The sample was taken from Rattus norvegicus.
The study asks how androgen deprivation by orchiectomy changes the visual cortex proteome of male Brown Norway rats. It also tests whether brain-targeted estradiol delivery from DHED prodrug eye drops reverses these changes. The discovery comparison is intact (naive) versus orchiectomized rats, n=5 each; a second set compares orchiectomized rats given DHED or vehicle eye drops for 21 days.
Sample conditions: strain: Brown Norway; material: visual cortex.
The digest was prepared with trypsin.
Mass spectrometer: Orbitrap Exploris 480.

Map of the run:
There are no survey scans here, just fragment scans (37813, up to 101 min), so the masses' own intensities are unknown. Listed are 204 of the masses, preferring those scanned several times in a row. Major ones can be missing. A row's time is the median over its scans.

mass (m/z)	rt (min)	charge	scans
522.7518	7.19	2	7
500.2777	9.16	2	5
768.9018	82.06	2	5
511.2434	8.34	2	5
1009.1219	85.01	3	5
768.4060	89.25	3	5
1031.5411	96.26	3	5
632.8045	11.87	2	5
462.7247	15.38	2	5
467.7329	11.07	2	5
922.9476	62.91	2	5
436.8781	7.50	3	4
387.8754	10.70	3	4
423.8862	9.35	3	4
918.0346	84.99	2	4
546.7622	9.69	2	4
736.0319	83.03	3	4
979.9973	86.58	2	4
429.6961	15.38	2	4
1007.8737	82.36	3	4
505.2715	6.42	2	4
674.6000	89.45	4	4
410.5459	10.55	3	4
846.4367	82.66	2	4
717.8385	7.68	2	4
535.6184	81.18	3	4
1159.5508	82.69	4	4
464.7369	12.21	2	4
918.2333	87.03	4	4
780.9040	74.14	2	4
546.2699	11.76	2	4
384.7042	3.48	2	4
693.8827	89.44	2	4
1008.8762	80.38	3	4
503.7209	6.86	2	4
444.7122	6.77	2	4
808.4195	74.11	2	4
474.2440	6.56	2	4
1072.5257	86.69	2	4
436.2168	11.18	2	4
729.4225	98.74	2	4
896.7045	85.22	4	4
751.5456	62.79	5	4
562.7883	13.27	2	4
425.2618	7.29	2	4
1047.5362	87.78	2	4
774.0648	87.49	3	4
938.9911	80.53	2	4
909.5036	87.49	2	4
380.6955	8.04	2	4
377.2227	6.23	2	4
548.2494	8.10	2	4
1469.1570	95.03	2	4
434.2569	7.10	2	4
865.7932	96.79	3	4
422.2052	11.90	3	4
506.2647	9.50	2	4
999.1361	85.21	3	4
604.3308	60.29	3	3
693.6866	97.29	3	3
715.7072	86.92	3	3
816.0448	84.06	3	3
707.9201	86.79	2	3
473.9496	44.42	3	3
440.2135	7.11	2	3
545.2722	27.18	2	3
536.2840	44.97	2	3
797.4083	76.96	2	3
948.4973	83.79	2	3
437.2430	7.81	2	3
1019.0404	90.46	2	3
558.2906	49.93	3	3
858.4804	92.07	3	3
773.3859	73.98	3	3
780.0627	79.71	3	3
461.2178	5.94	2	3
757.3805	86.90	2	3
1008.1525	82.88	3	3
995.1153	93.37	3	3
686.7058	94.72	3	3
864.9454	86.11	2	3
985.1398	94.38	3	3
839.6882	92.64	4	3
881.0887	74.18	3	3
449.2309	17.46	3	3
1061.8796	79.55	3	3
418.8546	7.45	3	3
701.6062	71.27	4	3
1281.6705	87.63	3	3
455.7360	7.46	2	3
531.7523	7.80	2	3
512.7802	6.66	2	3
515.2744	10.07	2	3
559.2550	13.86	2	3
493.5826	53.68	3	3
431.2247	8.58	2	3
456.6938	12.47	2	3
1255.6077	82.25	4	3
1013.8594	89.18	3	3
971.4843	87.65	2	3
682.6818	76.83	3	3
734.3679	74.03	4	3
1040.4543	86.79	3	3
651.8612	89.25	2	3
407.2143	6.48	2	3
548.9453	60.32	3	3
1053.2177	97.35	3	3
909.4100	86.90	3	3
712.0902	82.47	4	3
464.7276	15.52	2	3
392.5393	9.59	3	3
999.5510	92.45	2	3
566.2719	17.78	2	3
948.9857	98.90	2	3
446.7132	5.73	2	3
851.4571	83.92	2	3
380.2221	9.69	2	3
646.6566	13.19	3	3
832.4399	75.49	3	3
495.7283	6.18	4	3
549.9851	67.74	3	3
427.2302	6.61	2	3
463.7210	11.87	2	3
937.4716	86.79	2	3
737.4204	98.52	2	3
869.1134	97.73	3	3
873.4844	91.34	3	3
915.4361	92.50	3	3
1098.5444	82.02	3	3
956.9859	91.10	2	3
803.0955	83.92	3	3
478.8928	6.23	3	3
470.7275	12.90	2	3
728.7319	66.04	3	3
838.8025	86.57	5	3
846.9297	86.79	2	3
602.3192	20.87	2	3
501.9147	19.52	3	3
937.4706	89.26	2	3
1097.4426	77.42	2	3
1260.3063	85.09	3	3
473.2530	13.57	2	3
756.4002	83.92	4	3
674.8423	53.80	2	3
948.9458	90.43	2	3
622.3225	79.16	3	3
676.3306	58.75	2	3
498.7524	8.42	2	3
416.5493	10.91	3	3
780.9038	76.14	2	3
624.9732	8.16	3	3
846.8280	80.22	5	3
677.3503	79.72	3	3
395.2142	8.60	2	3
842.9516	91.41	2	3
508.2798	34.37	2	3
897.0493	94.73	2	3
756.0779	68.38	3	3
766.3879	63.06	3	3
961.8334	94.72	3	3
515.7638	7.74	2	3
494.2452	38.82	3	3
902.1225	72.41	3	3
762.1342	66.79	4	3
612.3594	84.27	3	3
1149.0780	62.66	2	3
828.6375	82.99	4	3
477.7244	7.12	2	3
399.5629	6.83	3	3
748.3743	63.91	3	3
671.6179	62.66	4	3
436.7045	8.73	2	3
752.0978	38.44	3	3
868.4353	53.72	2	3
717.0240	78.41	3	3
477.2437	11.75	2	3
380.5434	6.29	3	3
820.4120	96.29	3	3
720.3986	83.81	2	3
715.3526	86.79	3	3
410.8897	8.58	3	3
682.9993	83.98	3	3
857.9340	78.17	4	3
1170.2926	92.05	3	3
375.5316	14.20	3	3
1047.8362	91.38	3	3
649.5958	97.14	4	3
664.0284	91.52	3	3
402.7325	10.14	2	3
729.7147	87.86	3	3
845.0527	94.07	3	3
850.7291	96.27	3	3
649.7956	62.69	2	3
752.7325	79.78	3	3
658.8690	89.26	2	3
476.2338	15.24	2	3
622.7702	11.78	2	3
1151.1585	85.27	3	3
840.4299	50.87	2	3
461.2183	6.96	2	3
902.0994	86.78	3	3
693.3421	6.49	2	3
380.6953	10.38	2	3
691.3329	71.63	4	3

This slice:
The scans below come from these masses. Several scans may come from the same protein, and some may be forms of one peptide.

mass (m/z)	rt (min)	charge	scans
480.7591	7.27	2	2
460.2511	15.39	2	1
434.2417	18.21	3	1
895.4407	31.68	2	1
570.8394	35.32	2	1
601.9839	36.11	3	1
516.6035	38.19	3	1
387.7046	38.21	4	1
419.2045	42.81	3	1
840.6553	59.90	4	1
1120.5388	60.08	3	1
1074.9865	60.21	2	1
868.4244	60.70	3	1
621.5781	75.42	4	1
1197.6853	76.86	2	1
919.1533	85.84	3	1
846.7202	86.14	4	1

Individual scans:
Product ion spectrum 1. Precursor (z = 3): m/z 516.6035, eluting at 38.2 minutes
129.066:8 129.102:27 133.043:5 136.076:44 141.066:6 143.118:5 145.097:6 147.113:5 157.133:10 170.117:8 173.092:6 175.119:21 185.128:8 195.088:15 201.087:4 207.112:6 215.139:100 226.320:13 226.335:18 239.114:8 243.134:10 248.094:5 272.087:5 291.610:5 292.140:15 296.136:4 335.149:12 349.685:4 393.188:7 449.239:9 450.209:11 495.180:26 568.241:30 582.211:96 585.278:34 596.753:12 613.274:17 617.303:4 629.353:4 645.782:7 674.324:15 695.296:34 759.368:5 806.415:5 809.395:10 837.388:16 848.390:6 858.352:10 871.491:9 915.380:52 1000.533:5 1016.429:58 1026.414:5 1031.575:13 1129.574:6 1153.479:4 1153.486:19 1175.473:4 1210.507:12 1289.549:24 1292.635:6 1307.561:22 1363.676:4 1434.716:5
Peak labels: 175.119 [y1], 629.353 [y5], 871.491 [y8], 1000.533 [y9], 1129.574 [y10], 1292.635 [y11], 1363.676 [y12], 1434.716 [y13], 185.128 [b2], 157.133 [a2], 136.076 [Y immonium]
ID: IAAYEEGGKFIGHR
ID confidence: highly likely
Likely also present: ELPGHTGYLSC(+57.02)C(+57.02)R (3+, m/z 517.23): 243.134 [b2], 335.149 [y2], 495.180 [y3], 582.211 [y4], 695.296 [y5], 915.380 [y7], 1016.429 [y8], 1153.486 [y9], 1210.507 [y10], 1307.561 [y11]

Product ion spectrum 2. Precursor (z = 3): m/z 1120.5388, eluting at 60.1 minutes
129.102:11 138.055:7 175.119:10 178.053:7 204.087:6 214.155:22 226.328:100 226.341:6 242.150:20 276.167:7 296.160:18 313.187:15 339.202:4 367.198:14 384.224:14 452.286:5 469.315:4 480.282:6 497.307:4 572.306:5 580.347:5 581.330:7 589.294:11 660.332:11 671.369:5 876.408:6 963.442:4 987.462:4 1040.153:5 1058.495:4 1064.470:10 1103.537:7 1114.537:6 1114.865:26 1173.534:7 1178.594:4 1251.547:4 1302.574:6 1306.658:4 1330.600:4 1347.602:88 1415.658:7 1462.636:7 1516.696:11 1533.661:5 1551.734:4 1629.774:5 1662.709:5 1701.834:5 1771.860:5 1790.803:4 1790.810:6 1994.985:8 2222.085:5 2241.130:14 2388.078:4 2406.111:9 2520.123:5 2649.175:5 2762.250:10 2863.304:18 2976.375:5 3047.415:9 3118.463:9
Peak labels: 175.119 [y1], 276.167 [y2], 589.294 [y5], 660.332 [y6], 876.408 [y8], 963.442 [y9], 1347.602 [y13], 1462.636 [y14], 1533.661 [y15], 1662.709 [y16], 1790.803 [y17], 2520.123 [y23], 2649.175 [y24], 2762.250 [y25], 2863.304 [y26], 2976.375 [y27], 3047.415 [y28], 3118.463 [y29], 1040.153 [y29+++], 242.150 [b2], 313.187 [b3], 384.224 [b4], 497.307 [b5], 2388.078 [y22-NH3], 296.160 [b3-NH3], 367.198 [b4-NH3], 480.282 [b5-NH3], 580.347 [b6-H2O], 581.330 [b6-NH3], 1994.985 [b18-H2O], 214.155 [a2], 469.315 [a5], 1114.537 [parent-H2O+++], 1114.865 [parent-NH3+++]
ID: QLAALTLEDEEEVKKEADPGETSSEAPSETR
ID confidence: almost certain

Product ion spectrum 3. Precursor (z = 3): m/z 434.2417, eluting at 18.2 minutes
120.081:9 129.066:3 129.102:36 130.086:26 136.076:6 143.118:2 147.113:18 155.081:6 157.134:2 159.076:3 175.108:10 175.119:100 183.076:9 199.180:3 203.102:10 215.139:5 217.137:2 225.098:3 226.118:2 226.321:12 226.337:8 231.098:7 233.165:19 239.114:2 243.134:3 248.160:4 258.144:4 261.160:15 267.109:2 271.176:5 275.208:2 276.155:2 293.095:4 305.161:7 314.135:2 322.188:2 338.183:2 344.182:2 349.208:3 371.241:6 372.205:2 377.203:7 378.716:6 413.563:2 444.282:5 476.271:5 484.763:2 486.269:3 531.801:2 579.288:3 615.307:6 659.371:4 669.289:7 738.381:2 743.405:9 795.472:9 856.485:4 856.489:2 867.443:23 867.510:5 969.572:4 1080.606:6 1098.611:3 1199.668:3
Peak labels: 147.113 [y1], 248.160 [y2], 349.208 [y3], 175.108 [y3++], 486.269 [y4], 615.307 [y5], 743.405 [y6], 372.205 [y6++], 856.489 [y7], 969.572 [y8], 1098.611 [y9], 1199.668 [y10], 203.102 [b2], 129.102 [y1-H2O], 130.086 [y1-NH3], 1080.606 [y9-H2O], 314.135 [b3-H2O], 344.182 [internal TEL]
ID: TTELIKEHTTK
ID confidence: almost certain

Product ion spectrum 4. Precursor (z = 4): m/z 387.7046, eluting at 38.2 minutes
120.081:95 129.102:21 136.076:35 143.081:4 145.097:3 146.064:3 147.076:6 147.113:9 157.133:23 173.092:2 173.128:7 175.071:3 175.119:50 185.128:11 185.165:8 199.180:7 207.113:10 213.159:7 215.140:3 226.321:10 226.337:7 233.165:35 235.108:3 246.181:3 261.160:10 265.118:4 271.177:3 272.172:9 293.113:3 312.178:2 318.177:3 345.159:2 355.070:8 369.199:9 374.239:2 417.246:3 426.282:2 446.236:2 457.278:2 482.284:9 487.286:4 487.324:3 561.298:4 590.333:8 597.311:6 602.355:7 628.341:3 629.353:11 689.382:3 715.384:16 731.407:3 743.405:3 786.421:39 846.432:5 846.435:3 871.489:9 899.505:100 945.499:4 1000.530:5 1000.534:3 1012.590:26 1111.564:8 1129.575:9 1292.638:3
Same neutral mass as scan 1, in a different charge state and at about the same time. Shared peaks include scan 1's b2, y1, y5, y8, y9, y10 and y11.
Peak labels: 175.119 [y1], 312.178 [y2], 369.199 [y3], 482.284 [y4], 629.353 [y5], 871.489 [y8], 1000.534 [y9], 1129.575 [y10], 1292.638 [y11], 185.128 [b2], 1111.564 [y10-H2O], 157.133 [a2], 120.081 [F immonium], 136.076 [Y immonium]
ID: IAAYEEGGKFIGHR
ID confidence: almost certain
Likely also present: LTVDGLEKER (3+, m/z 387.22): 215.140 [b2], 561.298 [y4], 731.407 [y6], 846.432 [y7], 945.499 [y8]

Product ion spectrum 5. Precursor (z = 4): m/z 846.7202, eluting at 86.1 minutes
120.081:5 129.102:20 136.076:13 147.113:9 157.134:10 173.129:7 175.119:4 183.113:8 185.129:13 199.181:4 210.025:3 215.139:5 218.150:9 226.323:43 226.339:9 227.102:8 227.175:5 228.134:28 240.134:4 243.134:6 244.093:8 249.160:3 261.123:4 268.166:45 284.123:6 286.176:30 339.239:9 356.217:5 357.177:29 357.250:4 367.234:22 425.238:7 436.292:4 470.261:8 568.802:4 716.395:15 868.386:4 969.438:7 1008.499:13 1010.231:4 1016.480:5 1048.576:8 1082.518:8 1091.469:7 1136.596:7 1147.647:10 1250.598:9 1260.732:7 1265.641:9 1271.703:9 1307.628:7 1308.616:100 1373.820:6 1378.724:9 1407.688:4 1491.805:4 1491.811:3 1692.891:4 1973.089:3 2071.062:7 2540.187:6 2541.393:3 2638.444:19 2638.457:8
Peak labels: 147.113 [y1], 218.150 [y2], 716.395 [y7], 1008.499 [y9], 1136.596 [y10], 568.802 [y10++], 1265.641 [y11], 1378.724 [y12], 1491.805 [y13], 2541.393 [y22], 2638.444 [y23], 228.134 [b2], 357.177 [b3], 470.261 [b4], 129.102 [y1-H2O], 339.239 [internal PLK], 356.217 [internal EIL], 436.292 [internal PPLK], 136.076 [Y immonium]
ID: LNEILYPPLKQEQVQVLIEKYEPNSSLAK
ID confidence: highly likely

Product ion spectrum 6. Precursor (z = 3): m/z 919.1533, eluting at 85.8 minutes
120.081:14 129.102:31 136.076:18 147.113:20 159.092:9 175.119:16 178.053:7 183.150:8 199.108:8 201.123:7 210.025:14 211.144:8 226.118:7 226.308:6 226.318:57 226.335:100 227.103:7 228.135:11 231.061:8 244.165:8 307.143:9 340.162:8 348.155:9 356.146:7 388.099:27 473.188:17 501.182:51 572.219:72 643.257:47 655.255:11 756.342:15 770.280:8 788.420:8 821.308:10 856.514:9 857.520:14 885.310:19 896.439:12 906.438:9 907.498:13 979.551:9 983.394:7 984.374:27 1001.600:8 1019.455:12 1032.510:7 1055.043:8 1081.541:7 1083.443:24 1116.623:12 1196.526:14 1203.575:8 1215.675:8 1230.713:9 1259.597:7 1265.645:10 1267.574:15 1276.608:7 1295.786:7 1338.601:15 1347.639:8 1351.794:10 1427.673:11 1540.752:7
Peak labels: 147.113 [y1], 1001.600 [y10], 1116.623 [y11], 896.439 [b7], 1427.673 [b12], 1540.752 [b13], 906.438 [b16++], 129.102 [y1-H2O], 120.081 [F immonium]
ID: RPDKHFDPFTEGIVDGIVANTLSVK
ID confidence: highly likely

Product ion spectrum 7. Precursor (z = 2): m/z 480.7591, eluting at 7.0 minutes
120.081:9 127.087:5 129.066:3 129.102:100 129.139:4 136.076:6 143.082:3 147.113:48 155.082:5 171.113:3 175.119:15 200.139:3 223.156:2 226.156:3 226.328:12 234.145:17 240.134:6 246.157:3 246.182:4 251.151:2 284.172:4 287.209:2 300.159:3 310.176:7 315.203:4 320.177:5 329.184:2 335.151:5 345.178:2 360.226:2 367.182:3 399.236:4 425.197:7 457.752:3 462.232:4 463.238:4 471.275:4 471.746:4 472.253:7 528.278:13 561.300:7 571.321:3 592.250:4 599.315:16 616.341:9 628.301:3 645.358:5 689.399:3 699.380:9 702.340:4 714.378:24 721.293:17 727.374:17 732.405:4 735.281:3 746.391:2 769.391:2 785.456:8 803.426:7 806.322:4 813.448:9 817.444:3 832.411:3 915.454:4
Peak labels: 147.113 [y1], 234.145 [y2], 399.236 [b3], 528.278 [b4], 599.315 [b5], 300.159 [b5++], 727.374 [b6], 129.102 [y1-H2O], 345.178 [y3-NH3], 571.321 [a5], 699.380 [a6]
ID: RLEEAQSK
ID confidence: highly likely

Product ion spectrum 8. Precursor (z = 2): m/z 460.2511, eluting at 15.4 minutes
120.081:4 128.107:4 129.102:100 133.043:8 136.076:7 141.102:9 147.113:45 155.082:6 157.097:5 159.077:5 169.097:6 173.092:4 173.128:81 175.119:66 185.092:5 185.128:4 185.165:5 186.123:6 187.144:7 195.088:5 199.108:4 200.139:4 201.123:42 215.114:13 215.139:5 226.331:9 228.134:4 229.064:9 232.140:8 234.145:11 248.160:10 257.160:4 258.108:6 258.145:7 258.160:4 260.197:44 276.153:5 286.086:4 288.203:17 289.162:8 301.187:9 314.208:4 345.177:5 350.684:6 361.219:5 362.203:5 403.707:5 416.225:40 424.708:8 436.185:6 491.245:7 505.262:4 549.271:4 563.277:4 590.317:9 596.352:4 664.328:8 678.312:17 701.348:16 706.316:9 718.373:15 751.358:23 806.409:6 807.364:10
Peak labels: 147.113 [y1], 276.153 [y2], 436.185 [y3], 549.271 [y4], 678.312 [y5], 806.409 [y6], 403.707 [y6++], 129.102 [y1-H2O], 258.145 [y2-H2O], 234.145 [b4-NH3++], 133.043 [C(cam) immonium]
ID: LKEIC(+57.02)EK
ID confidence: highly likely
Close rivals: TVQVEQSK isolated at M+1 (less likely)
Likely also present: APSTSDSVR (2+, m/z 460.23): 169.097 [b2], 175.119 [y1], 361.219 [y3], 563.277 [y5], 664.328 [y6], 751.358 [y7]

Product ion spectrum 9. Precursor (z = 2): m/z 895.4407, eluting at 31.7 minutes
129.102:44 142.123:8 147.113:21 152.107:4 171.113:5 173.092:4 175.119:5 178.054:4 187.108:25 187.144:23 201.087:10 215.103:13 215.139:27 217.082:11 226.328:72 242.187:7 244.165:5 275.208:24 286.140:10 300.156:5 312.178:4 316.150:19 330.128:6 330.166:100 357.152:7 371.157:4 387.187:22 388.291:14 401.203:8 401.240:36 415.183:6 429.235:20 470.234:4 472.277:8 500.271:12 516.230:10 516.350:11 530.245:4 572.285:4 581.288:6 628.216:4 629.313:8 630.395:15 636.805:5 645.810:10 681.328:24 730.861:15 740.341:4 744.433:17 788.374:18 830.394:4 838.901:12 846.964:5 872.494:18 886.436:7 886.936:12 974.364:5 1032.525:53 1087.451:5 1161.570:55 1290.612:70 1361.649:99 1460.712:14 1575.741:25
Peak labels: 147.113 [y1], 275.208 [y2], 388.291 [y3], 516.350 [y4], 630.395 [y5], 744.433 [y6], 872.494 [y7], 1032.525 [y8], 1161.570 [y9], 581.288 [y9++], 1290.612 [y10], 645.810 [y10++], 1361.649 [y11], 681.328 [y11++], 1460.712 [y12], 730.861 [y12++], 1575.741 [y13], 788.374 [y13++], 838.901 [y14++], 215.139 [b2], 330.166 [b3], 429.235 [b4], 500.271 [b5], 629.313 [b6], 129.102 [y1-H2O], 572.285 [y9-H2O++], 636.805 [y10-H2O++], 830.394 [y14-NH3++], 740.341 [b7-H2O], 187.144 [a2], 401.240 [a4], 472.277 [a5], 886.436 [parent-H2O++], 886.936 [parent-NH3++], 171.113 [internal VA], 173.092 [internal AE-CO], 187.108 [internal DV-CO], 201.087 [internal AE], 215.103 [internal DV], 217.082 [internal TD], 242.187 [internal LK], 286.140 [internal DVA], 300.156 [internal VAE], 316.150 [internal TDV], 330.128 [internal AEE], 357.152 [internal QNN], 387.187 [internal TDVA], 415.183 [internal DVAE], 470.234 [internal NNQL]
ID: LTDVAEEC(+57.02)QNNQLKK
ID confidence: almost certain

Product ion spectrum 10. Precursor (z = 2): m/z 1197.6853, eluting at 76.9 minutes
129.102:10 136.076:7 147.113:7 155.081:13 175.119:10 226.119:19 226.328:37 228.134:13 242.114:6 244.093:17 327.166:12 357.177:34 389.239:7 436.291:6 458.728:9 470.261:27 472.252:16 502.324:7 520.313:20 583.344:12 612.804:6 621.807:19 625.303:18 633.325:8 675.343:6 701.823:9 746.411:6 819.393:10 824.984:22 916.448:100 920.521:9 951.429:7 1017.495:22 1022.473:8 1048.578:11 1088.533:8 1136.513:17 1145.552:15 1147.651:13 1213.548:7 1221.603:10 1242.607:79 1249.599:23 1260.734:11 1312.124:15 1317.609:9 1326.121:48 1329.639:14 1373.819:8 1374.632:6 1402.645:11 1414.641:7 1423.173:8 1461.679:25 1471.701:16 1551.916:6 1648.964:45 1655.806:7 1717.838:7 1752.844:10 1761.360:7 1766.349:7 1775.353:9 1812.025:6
Compared with scan 5, this peptide measures about 989.50 Da lighter. Recurring here: scan 5's b2, b3, b4 and y1. Shifted by that mass: that scan's y22 to 1551.916 (y13 here), y23 to 1648.964 (y14 here).
Peak labels: 147.113 [y1], 389.239 [y3], 502.324 [y4], 1551.916 [y13], 1648.964 [y14], 824.984 [y14++], 1812.025 [y15], 228.134 [b2], 357.177 [b3], 470.261 [b4], 583.344 [b5], 746.411 [b6], 129.102 [y1-H2O], 136.076 [Y immonium]
ID: LNEILYPPLKQEQVQVLIEK
ID confidence: highly likely

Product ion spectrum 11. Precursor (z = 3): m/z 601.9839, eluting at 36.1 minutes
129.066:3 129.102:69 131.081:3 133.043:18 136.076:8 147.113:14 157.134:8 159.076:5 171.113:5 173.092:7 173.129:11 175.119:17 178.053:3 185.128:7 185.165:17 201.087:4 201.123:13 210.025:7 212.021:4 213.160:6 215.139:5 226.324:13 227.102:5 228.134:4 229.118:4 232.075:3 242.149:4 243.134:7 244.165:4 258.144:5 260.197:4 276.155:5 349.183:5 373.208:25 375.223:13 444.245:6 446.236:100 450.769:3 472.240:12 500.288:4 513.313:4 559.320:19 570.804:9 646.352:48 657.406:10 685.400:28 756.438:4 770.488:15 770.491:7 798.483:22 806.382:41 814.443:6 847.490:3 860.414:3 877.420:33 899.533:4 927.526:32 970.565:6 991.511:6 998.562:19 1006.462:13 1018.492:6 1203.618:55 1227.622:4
Peak labels: 175.119 [y1], 349.183 [y3], 446.236 [y4], 559.320 [y5], 646.352 [y6], 806.382 [y7], 877.420 [y8], 1006.462 [y9], 513.313 [b4], 685.400 [b6], 798.483 [b7], 927.526 [b8], 998.562 [b9], 1227.622 [b11-H2O], 657.406 [a6], 770.488 [a7], 899.533 [a8], 970.565 [a9], 157.134 [internal AL-CO], 173.092 [internal TA], 173.129 [internal SL-CO], 185.128 [internal AL], 201.087 [internal EA], 201.123 [internal SL], 215.139 [internal LE-CO], 229.118 [internal VE], 232.075 [internal AC(+57.02)], 243.134 [internal LE], 133.043 [C(cam) immonium]
ID: KRVETALEAC(+57.02)SLPSSR
ID confidence: almost certain

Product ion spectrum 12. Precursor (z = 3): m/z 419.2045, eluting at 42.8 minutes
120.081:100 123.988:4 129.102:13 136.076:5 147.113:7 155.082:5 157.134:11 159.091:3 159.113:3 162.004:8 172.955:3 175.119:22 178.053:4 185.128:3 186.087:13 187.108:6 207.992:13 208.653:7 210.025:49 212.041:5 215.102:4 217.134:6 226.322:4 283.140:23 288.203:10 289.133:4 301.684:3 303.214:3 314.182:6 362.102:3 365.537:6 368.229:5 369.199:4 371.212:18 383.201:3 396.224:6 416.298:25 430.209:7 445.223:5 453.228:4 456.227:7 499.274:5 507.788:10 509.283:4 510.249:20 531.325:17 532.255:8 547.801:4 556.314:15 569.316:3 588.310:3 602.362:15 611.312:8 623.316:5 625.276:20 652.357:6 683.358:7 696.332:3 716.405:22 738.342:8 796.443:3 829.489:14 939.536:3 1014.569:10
Peak labels: 175.119 [y1], 453.228 [y3], 510.249 [y4], 625.276 [y5], 314.182 [b3], 445.223 [b4], 532.255 [b5], 289.133 [y2-NH3], 120.081 [F immonium]
ID: KGQMSVDGFMR
ID confidence: highly likely

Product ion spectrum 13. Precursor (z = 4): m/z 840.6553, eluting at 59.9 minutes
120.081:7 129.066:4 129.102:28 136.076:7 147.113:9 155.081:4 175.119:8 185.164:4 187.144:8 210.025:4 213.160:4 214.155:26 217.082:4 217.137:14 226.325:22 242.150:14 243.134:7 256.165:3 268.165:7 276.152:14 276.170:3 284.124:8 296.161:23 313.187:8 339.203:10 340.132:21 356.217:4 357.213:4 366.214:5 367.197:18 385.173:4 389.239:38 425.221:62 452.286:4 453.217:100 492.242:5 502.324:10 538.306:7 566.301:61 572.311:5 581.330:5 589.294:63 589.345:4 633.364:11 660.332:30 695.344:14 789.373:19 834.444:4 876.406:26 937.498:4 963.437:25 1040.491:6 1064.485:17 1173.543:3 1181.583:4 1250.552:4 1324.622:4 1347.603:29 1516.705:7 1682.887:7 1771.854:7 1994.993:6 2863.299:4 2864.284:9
The same neutral mass as scan 2, at another charge and at about the same time. Shared peaks include scan 2's y1, y2, y5, y6, y8, y9, y13 and y26.
Peak labels: 175.119 [y1], 276.170 [y2], 492.242 [y4], 589.294 [y5], 660.332 [y6], 789.373 [y7], 876.406 [y8], 963.437 [y9], 1064.485 [y10], 1250.552 [y12], 1347.603 [y13], 2863.299 [y26], 242.150 [b2], 313.187 [b3], 296.161 [b3-NH3], 366.214 [b4-H2O], 367.197 [b4-NH3], 581.330 [b6-NH3], 937.498 [b9-H2O], 1324.622 [b12-H2O], 1994.993 [b18-H2O], 214.155 [a2], 256.165 [internal LAA], 284.124 [internal ADP], 339.203 [internal EVK-H2O], 357.213 [internal EVK], 385.173 [internal PGET], 2864.284 [y26 iso1]
ID: QLAALTLEDEEEVKKEADPGETSSEAPSETR
ID confidence: highly likely

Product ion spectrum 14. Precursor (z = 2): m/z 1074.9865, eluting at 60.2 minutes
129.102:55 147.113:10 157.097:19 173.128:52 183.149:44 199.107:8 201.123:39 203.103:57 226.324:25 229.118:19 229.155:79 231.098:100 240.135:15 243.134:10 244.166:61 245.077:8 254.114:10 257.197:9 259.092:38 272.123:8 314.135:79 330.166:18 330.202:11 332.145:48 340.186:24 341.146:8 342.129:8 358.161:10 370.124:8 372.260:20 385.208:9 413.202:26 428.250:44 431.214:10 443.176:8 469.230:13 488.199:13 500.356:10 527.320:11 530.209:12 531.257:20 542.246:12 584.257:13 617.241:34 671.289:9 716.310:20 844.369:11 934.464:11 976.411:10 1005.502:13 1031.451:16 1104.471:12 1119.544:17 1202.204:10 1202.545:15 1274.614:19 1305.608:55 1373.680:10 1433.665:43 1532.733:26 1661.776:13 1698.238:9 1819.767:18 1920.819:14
Peak labels: 229.155 [y2], 330.202 [y3], 934.464 [y8], 1005.502 [y9], 1119.544 [y10], 1305.608 [y12], 1433.665 [y13], 1532.733 [y14], 1661.776 [y15], 272.123 [b3], 488.199 [b5], 617.241 [b6], 716.310 [b7], 844.369 [b8], 1819.767 [b17], 1920.819 [b18], 254.114 [b3-H2O], 341.146 [b4-H2O], 157.097 [a2], 314.135 [internal DTP], 358.161 [internal EEV], 530.209 [internal PSSEE]
ID: SPSSEEVQGENAGREFDTPL
ID confidence: almost certain

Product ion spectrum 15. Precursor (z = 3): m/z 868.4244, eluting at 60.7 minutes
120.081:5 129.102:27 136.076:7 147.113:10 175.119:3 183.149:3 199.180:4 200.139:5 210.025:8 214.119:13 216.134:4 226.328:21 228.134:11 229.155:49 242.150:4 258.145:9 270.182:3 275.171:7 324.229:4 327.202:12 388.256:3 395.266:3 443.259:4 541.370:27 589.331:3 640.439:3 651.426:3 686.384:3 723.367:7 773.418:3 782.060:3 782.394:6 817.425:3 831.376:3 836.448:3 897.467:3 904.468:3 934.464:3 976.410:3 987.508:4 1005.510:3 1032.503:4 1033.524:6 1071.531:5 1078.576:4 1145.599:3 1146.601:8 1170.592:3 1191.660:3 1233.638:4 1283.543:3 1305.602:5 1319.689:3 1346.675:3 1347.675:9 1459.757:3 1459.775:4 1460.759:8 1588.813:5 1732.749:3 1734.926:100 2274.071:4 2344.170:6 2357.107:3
Against scan 14, the neutral mass is about 454.29 Da heavier. Recurring here: that scan's y2, y8, y9 and y12. Moved by the same mass: scan 14's b6 to 1071.531 (b10 here), b7 to 1170.592 (b11 here), b17 to 2274.071 (b21 here).
Peak labels: 229.155 [y2], 934.464 [y8], 1005.510 [y9], 1305.602 [y12], 214.119 [b2], 327.202 [b3], 1071.531 [b10], 1170.592 [b11], 2274.071 [b21], 2357.107 [b22-H2O], 443.259 [internal NLKS], 120.081 [F immonium]
ID: VNLKSPSSEEVQGENAGREFDTPL
ID confidence: highly likely

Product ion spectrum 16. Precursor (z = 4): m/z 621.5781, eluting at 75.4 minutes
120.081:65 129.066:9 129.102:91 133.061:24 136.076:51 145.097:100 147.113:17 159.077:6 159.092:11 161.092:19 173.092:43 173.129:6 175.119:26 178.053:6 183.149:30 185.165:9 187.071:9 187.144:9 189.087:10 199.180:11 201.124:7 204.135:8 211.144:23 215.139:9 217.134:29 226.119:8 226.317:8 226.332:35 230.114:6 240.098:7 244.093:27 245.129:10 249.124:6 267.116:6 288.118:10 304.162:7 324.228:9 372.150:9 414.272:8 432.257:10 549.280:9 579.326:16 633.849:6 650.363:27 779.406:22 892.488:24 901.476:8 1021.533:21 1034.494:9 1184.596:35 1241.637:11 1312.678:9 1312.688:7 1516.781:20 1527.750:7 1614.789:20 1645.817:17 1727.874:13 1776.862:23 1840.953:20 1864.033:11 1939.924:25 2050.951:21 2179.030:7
Peak labels: 147.113 [y1], 901.476 [y8], 1527.750 [y13], 1614.789 [y14], 1727.874 [y15], 1840.953 [y16], 189.087 [b2], 129.102 [y1-H2O], 201.124 [y2-NH3], 161.092 [a2], 120.081 [F immonium]
ID: TSPFPILLSFENHVDSPKQQAK
ID confidence: highly likely
Likely also present: TADQQYMEGFKYELEAFKER (4+, m/z 621.54): 173.092 [b2], 175.119 [y1], 288.118 [b3], 304.162 [y2], 432.257 [y3], 579.326 [y4], 650.363 [y5], 779.406 [y6], 892.488 [y7], 1021.533 [y8], 1184.596 [y9], 1312.688 [y10], 1516.781 [y12], 1645.817 [y13], 1776.862 [y14], 1939.924 [y15]

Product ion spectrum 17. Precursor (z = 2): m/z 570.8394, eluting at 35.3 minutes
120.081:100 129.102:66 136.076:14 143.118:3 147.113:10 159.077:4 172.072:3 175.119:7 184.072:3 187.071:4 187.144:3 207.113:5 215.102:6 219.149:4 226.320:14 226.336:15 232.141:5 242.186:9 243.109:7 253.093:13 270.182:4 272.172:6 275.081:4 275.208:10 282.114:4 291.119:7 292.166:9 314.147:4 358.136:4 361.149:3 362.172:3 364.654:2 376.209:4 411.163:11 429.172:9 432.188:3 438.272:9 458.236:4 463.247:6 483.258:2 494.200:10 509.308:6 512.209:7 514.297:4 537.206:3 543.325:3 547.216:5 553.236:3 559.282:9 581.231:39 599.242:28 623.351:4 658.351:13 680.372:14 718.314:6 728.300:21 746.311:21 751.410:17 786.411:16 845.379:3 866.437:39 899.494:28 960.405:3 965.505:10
Peak labels: 175.119 [y1], 232.141 [y2], 458.236 [y4], 559.282 [y5], 658.351 [y6], 786.411 [y7], 899.494 [y8], 514.297 [y9++], 242.186 [b2]
ID: LKLQVTPEGR
ID confidence: highly likely

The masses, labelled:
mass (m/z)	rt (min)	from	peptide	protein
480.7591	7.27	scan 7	RLEEAQSK	Plcb1
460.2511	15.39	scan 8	LKEIC(+57.02)EK	Plcb1
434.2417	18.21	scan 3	TTELIKEHTTK	Plcb1
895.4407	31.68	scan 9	LTDVAEEC(+57.02)QNNQLKK	Plcb1
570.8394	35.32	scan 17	LKLQVTPEGR	Plcb1
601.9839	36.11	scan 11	KRVETALEAC(+57.02)SLPSSR	Plcb1
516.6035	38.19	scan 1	IAAYEEGGKFIGHR	Plcb1
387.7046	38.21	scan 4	IAAYEEGGKFIGHR	Plcb1
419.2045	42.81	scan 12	KGQMSVDGFMR	Plcb1
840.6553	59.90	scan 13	QLAALTLEDEEEVKKEADPGETSSEAPSETR	Plcb1
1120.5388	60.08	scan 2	QLAALTLEDEEEVKKEADPGETSSEAPSETR	Plcb1
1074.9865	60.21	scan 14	SPSSEEVQGENAGREFDTPL	Plcb1
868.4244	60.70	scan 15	VNLKSPSSEEVQGENAGREFDTPL	Plcb1
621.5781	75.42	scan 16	TSPFPILLSFENHVDSPKQQAK	Plcb1
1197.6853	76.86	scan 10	LNEILYPPLKQEQVQVLIEK	Plcb1
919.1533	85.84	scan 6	RPDKHFDPFTEGIVDGIVANTLSVK	Plcb1
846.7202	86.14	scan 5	LNEILYPPLKQEQVQVLIEKYEPNSSLAK	Plcb1

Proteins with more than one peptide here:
- Scans 1, 2, 3, 4, 5, 6, 7, 8, 9, 10, 11, 12, 13, 14, 15, 16 and 17: 15 peptides of 1-phosphatidylinositol 4,5-bisphosphate phosphodiesterase beta-1 (Plcb1, P10687). These scans cover residues 159-168, 183-198, 258-297, 402-423, 657-681, 747-760, 826-856, 941-951, 1042-1063, 1112-1119 and 1193-1216 of its 1216 residues.